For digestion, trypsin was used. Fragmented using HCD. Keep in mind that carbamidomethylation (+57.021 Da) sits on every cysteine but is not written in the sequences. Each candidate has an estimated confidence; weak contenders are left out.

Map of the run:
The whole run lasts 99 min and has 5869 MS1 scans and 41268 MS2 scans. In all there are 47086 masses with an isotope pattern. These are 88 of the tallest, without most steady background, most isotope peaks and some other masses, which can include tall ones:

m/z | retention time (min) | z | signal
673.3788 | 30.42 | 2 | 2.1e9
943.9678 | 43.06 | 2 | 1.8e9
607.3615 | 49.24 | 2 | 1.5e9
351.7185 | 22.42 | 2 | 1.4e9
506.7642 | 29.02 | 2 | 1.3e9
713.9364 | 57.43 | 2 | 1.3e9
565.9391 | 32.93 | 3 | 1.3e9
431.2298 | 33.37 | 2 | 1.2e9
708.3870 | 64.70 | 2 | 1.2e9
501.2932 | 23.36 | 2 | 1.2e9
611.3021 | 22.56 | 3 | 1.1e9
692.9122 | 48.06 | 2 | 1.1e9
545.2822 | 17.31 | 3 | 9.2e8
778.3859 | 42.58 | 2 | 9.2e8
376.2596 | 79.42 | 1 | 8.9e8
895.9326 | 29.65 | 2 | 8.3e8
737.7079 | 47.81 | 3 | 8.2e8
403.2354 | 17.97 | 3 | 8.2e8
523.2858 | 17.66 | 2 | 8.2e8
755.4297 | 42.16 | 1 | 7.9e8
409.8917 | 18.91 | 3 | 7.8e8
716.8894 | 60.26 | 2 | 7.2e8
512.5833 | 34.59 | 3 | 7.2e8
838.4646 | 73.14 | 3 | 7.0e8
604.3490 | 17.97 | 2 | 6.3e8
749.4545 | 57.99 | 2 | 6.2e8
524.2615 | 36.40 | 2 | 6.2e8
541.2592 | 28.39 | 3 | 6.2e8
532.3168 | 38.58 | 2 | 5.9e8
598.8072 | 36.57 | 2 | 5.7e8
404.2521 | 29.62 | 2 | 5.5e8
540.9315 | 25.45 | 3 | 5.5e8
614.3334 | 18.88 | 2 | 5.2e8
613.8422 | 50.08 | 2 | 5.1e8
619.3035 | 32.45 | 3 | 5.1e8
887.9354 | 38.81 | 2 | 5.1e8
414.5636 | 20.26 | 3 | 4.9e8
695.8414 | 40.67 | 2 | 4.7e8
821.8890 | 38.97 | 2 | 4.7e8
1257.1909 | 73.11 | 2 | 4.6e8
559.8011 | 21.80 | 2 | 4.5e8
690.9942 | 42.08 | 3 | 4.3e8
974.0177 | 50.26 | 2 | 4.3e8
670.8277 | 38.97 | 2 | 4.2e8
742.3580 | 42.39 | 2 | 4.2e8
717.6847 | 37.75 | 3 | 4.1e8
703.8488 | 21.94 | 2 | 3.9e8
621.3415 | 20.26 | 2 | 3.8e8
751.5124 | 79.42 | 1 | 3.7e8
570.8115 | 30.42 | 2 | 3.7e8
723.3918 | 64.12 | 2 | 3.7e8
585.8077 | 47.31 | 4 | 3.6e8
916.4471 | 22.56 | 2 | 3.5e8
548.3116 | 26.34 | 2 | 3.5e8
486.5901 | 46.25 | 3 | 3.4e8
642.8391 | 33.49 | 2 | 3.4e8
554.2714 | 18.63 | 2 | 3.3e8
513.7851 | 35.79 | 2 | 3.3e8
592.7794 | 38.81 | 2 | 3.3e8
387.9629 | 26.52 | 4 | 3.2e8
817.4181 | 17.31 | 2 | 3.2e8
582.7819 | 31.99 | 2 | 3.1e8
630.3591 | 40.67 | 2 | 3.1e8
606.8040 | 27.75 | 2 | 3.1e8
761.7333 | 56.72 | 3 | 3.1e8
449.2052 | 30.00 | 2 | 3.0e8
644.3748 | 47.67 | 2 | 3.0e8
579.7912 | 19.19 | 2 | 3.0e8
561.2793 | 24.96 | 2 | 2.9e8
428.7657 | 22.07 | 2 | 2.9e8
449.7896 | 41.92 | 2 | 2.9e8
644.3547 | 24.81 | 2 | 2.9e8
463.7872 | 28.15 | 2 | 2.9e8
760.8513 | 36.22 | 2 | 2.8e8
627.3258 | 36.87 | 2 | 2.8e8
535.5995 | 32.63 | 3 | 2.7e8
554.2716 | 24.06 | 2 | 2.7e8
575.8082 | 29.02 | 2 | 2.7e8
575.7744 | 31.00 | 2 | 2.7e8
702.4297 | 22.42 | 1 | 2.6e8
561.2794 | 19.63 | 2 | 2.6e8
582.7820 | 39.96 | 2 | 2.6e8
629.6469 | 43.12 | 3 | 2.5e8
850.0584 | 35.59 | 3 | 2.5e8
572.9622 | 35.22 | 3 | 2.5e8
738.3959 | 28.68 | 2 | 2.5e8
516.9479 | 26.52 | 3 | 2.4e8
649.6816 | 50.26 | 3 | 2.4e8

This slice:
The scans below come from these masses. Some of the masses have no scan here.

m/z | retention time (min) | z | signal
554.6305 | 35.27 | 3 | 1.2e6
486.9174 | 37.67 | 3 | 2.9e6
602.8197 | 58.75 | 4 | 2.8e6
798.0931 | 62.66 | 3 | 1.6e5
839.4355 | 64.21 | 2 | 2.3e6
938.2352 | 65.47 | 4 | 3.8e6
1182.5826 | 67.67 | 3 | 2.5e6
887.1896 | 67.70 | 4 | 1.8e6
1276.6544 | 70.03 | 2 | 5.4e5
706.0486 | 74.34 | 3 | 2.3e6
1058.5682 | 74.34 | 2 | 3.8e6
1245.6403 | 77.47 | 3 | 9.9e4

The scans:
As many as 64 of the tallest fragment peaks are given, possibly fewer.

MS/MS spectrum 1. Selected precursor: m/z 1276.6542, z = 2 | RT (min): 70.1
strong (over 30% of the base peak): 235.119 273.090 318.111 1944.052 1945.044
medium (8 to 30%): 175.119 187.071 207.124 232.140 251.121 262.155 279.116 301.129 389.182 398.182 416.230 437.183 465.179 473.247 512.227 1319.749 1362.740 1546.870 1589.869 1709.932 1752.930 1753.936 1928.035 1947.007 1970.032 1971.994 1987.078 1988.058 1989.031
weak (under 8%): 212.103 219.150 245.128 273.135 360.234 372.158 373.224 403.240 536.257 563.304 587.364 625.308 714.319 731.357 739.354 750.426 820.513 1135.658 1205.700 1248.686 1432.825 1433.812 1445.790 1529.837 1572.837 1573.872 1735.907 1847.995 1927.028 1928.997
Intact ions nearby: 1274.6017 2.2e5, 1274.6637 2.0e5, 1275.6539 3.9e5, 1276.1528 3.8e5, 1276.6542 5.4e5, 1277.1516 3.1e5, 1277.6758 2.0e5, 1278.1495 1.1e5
Fragment annotation: 175.119 y1, 232.140 y2, 360.234 y3, 1205.700 y11, 1319.749 y12, 1432.825 y13, 1529.837 y14-NH3, 1546.870 y14, 1709.932 y15, 1927.028 y17-NH3, 1928.035 y17-NH3 isotope, 1944.052 y17, 1945.044 y17 isotope
Best match: NTM[+15.9949]FVPHYNLNANSIIYALKGR
Confidence in the match: high, 90%

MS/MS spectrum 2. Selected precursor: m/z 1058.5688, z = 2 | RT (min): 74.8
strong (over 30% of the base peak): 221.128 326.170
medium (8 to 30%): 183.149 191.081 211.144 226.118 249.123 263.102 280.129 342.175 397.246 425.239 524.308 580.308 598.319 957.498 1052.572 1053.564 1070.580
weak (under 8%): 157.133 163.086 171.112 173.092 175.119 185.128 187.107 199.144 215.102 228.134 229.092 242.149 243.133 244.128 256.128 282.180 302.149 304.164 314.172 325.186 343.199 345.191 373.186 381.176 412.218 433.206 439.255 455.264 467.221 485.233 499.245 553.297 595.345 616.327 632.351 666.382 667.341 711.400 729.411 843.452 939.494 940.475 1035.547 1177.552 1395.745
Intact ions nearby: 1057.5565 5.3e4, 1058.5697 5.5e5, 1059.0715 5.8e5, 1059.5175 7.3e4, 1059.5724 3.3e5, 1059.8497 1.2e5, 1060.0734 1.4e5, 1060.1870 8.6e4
Fragment annotation: 157.133 a2, 185.128 b2, 226.118 int AAT-H2O, 242.149 b3, 244.128 int AAT, 263.102 y2-NH3, 280.129 y2, 314.172 int DVV, 325.186 b4-H2O, 326.170 int PLD, 342.175 int INN, 343.199 b4, 381.176 y3, 412.218 b5-H2O, 425.239 int PLDV, 439.255 int LPLD, 499.245 b6-H2O, 524.308 int PLDVV, 595.345 int PLDVVA, 598.319 b7-H2O, 616.327 b7, 711.400 b8-H2O, 729.411 b8, 843.452 b9, 939.494 b10-H2O, 940.475 b10-NH3, 957.498 b10, 1052.572 b11-H2O, 1053.564 b11-NH3, 1070.580 b11, 1395.745 b14
Best match: LAGTSSVINNLPLDVVAATFN
Confidence in the match: very high, 99%

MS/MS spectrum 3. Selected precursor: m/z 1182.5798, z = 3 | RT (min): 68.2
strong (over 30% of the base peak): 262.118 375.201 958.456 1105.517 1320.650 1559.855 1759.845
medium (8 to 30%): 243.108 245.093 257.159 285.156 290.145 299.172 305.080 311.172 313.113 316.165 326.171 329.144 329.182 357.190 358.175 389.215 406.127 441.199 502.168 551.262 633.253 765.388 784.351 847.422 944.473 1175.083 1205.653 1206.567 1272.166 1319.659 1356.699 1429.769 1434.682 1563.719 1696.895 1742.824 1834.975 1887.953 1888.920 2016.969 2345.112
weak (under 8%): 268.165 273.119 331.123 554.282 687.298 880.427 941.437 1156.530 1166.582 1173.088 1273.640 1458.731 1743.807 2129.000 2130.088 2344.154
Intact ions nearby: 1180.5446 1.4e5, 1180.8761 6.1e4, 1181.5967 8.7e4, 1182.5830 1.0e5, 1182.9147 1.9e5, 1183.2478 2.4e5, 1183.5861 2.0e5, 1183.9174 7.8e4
Fragment annotation: 245.093 b2-NH3, 257.159 int QK, 262.118 b2, 273.119 y2-NH3, 290.145 y2, 311.172 int ISQ-H2O, 326.171 int PVE, 329.144 int DNV, 329.182 int ISQ, 357.190 b3-H2O, 358.175 b3-NH3, 375.201 b3, 389.215 y3, 441.199 int PVED, 554.282 int PVEDL, 880.427 y16²⁺, 941.437 y9-NH3, 944.473 y17²⁺, 958.456 y9, 1105.517 y10, 1206.567 y11, 1319.659 y12, 1434.682 y13, 1563.719 y14, 1742.824 y16-NH3, 1759.845 y16, 1887.953 y17, 2344.154 y21
Best match: NFLAGEEDNVISQIQKPVEDLTFPGSAQEVDR
Confidence in the match: high, 90%

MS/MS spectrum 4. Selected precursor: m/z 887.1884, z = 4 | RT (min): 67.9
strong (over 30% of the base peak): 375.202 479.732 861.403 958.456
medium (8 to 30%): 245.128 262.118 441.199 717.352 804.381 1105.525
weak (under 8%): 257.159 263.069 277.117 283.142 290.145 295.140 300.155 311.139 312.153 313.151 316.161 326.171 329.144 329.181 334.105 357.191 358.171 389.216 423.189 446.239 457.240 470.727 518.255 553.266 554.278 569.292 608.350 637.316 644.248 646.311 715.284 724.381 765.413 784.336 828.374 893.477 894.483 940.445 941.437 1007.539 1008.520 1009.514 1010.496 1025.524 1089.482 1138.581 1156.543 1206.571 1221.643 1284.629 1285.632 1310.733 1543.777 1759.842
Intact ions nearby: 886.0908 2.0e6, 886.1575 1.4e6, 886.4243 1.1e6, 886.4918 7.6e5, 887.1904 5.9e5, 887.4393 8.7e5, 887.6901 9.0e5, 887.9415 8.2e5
Same neutral mass as scan 3, at another charge and at about the same time. Shared peaks include scan 3's b2, b3, y2, y3, y9, y10, y11 and y16.
Fragment annotation: 245.128 int FP, 257.159 int QK, 262.118 b2, 290.145 y2, 313.151 int PGSA, 326.171 int PVE, 329.144 int DNV, 329.181 int ISQ, 357.191 b3-H2O, 358.171 b3-NH3, 375.202 b3, 389.216 y3, 441.199 int PVED, 446.239 b4, 457.240 int SQIQ, 470.727 y9-H2O²⁺, 479.732 y9²⁺, 518.255 y4, 553.266 y10²⁺, 554.278 int PVEDL, 646.311 y5, 717.352 y6, 804.381 y7, 861.403 y8, 940.445 y9-H2O, 941.437 y9-NH3, 958.456 y9, 1089.482 b10, 1105.525 y10, 1206.571 y11, 1285.632 b23-H2O²⁺, 1759.842 y16
Best match: NFLAGEEDNVISQIQKPVEDLTFPGSAQEVDR
Confidence in the match: very high, 99%

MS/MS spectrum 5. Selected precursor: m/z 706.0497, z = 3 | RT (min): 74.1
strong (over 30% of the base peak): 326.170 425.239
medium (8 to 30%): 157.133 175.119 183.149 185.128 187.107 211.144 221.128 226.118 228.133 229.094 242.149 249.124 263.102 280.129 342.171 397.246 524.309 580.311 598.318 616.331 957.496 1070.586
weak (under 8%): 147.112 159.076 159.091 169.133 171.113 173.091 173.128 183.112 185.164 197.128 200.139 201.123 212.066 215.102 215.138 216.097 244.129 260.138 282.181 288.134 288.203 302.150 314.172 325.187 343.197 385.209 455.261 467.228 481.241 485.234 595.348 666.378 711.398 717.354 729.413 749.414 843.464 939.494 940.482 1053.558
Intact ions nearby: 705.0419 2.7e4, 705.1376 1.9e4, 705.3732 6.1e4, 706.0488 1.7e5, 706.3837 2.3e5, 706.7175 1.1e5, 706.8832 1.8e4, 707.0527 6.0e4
The same neutral mass as scan 2, at another charge. The peaks in common include scan 2's b3, b4, b7, b8, b9, b10, b11 and y2.
Fragment annotation: 157.133 a2, 185.128 b2, 226.118 int AAT-H2O, 242.149 b3, 244.129 int AAT, 263.102 y2-NH3, 280.129 y2, 314.172 int DVV, 325.187 b4-H2O, 326.170 int PLD, 343.197 b4, 385.209 int DVVA, 425.239 int PLDV, 455.261 int INNL, 524.309 int PLDVV, 595.348 int PLDVVA, 598.318 b7-H2O, 616.331 b7, 711.398 b8-H2O, 729.413 b8, 843.464 b9, 939.494 b10-H2O, 940.482 b10-NH3, 957.496 b10, 1053.558 b11-NH3, 1070.586 b11
Best match: LAGTSSVINNLPLDVVAATFN
Confidence in the match: high, 90%

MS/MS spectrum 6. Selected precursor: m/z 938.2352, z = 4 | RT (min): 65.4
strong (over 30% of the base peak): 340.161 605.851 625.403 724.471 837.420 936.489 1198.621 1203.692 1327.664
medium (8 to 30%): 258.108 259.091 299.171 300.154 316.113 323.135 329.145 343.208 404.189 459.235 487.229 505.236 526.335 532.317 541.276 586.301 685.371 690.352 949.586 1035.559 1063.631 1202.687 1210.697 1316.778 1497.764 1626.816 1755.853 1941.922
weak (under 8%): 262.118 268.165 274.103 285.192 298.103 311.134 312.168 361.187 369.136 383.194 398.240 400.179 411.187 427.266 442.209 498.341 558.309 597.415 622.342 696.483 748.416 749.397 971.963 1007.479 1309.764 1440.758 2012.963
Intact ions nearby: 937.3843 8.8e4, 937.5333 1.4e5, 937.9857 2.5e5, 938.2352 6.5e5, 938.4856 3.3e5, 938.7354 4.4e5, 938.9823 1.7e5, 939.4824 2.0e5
Fragment annotation: -
Best match: unassigned

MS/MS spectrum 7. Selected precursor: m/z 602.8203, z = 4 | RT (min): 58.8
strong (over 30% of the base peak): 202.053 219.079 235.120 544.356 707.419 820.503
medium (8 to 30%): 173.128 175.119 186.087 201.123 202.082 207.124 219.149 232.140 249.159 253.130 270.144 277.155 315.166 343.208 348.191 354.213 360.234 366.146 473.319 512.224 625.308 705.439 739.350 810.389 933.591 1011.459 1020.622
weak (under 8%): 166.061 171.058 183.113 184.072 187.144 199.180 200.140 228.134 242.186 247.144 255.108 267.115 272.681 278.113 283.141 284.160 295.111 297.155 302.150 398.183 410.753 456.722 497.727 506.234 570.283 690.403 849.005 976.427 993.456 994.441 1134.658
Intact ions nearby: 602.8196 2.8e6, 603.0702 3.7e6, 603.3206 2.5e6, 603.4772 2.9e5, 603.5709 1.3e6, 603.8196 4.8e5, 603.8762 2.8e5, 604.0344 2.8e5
Fragment annotation: 173.128 int SI-CO, 175.119 y1, 183.113 int SI-H2O, 184.072 int NS-H2O, 186.087 int NA, 200.140 int NL-CO, 201.123 int SI, 202.082 int NS, 207.124 int PH-CO, 219.079 b2, 219.149 int FV-CO, 228.134 int NL, 232.140 y2, 235.120 int PH, 242.186 int LK, 247.144 int FV, 249.159 int IY-CO, 267.115 int M[+15.9949]F-CO, 272.681 y5²⁺, 277.155 int IY, 278.113 int YN, 295.111 int M[+15.9949]F, 297.155 int NSI-H2O, 302.150 b3-CH4SO, 315.166 int NSI, 343.208 y3-NH3, 348.191 int IYA, 354.213 y6²⁺, 360.234 y3, 366.146 b3, 398.183 int PHY, 410.753 y7²⁺, 473.319 y4, 512.224 int PHYN, 544.356 y5, 625.308 int PHYNL, 707.419 y6, 739.350 int PHYNLN, 820.503 y7, 933.591 y8, 976.427 b8, 1020.622 y9, 1134.658 y10
Best match: AM[+15.9949]FVPHYNLNANSIIYALKGR
Confidence in the match: low, 50%
Also possible: AM[+15.9949]FVPHYNLNANSILYALKGR, low, 50%
Leucine and isoleucine cannot be told apart here.

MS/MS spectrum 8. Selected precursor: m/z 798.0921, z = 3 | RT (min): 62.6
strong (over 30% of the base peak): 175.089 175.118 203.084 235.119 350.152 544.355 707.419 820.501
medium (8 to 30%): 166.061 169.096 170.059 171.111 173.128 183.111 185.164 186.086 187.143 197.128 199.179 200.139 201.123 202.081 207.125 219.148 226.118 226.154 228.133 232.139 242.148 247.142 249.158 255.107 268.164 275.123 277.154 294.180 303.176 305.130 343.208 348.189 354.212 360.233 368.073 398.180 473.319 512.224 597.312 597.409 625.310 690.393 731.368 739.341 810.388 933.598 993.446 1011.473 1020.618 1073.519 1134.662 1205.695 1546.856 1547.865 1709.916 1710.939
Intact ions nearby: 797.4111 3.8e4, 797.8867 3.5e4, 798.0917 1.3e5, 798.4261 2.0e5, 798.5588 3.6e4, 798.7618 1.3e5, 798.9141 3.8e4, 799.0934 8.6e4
Fragment annotation: 173.128 int SI-CO, 175.089 a2, 175.118 y1, 183.111 int SI-H2O, 186.086 int NA, 197.128 int VP, 200.139 int NL-CO, 201.123 int SI, 202.081 int NS, 203.084 b2, 207.125 int PH-CO, 219.148 int FV-CO, 228.133 int NL, 232.139 y2, 235.119 int PH, 247.142 int FV, 249.158 int IY-CO, 277.154 int IY, 343.208 y3-NH3, 348.189 int IYA, 350.152 b3, 354.212 y6²⁺, 360.233 y3, 398.180 int PHY, 473.319 y4, 512.224 int PHYN, 544.355 y5, 625.310 int PHYNL, 690.393 y6-NH3, 707.419 y6, 820.501 y7, 1020.618 y9, 1073.519 b9, 1134.662 y10, 1205.695 y11, 1546.856 y14, 1547.865 y14 isotope, 1709.916 y15
Best match: AMFVPHYNLNANSIIYALKGR
Confidence in the match: low, 50%
Also possible: AMFVPHYNLNANSILYALKGR, low, 50%
Leucine and isoleucine cannot be told apart here.

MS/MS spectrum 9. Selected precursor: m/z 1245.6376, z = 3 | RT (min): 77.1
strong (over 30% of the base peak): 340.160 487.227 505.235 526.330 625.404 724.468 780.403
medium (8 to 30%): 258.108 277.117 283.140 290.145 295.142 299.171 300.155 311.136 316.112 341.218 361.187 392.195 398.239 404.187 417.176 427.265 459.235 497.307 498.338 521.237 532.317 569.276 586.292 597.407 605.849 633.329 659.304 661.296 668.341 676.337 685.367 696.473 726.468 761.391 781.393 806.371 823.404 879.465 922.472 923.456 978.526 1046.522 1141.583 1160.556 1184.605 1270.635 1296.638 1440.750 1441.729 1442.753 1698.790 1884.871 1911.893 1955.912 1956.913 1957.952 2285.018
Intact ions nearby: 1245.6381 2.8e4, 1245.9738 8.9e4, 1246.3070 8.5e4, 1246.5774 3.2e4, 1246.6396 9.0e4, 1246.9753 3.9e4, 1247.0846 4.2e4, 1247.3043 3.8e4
Fragment annotation: -
Best match: none found

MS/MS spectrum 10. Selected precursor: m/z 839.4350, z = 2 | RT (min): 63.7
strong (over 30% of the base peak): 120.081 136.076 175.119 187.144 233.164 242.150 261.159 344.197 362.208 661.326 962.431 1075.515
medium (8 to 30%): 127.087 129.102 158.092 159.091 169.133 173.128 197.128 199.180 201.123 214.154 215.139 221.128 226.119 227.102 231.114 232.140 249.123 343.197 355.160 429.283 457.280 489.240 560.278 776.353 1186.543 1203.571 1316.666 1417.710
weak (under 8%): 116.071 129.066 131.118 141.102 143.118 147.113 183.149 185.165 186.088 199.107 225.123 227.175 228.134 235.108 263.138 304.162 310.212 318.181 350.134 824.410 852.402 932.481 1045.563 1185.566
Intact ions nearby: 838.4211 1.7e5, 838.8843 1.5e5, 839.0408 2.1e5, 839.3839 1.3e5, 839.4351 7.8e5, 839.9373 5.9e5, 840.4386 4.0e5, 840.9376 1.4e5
Fragment annotation: 120.081 immonium F, 129.066 int AG, 158.092 y1-NH3, 159.091 immonium W, 175.119 y1, 186.088 int GQ, 187.144 int TL-CO, 197.128 int TL-H2O, 214.154 int LQ-CO, 215.139 int TL, 221.128 int FT-CO, 231.114 int FT-H2O, 233.164 a2, 242.150 int LQ, 249.123 int FT, 261.159 b2, 304.162 y2, 343.197 int TLQ, 344.197 b3-H2O, 362.208 b3, 457.280 b4-H2O, 489.240 y4, 560.278 y5, 661.326 y6, 776.353 y7, 962.431 y8, 1075.515 y9, 1185.566 y10-H2O, 1186.543 y10-NH3, 1203.571 y10, 1316.666 y11, 1417.710 y12
Best match: LFTLQIWDTAGQER
Confidence in the match: moderate, 75%
Also possible: IFTLQIWDTAGQER, very low, 25%
Leucine and isoleucine cannot be told apart here.

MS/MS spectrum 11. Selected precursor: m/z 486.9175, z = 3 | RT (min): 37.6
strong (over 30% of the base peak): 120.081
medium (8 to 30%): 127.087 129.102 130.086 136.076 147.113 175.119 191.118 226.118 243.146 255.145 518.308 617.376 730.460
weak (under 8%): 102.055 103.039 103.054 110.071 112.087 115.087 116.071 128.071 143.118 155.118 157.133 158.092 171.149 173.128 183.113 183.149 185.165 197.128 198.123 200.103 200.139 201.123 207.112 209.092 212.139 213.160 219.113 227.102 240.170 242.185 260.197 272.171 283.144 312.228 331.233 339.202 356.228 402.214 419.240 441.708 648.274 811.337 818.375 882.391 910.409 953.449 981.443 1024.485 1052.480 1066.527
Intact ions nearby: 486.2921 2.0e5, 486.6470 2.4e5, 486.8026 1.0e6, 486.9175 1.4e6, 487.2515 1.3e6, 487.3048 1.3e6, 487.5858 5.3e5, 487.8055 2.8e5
Fragment annotation: 112.087 immonium R-NH3, 120.081 immonium F, 129.102 y1-H2O, 130.086 y1-NH3, 136.076 immonium Y, 147.113 y1, 191.118 a2, 219.113 b2, 242.185 y2-H2O, 260.197 y2, 331.233 y3
Best match: FAYFDRDNVALK
Confidence in the match: low, 60%
Also possible: something else, low, 40%

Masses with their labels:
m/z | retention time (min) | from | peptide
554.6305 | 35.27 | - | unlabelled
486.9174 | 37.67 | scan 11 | FAYFDRDNVALK (uncertain)
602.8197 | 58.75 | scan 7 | AM[+15.9949]FVPHYNLNANSIIYALKGR (I or L uncertain)
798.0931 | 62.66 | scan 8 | AMFVPHYNLNANSIIYALKGR (I or L uncertain)
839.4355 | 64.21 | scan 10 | LFTLQIWDTAGQER (I or L uncertain)
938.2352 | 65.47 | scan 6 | unlabelled
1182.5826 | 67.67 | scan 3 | NFLAGEEDNVISQIQKPVEDLTFPGSAQEVDR
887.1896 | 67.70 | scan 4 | NFLAGEEDNVISQIQKPVEDLTFPGSAQEVDR
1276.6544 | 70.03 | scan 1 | NTM[+15.9949]FVPHYNLNANSIIYALKGR
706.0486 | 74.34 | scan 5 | LAGTSSVINNLPLDVVAATFN
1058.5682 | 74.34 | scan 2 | LAGTSSVINNLPLDVVAATFN
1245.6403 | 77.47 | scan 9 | unlabelled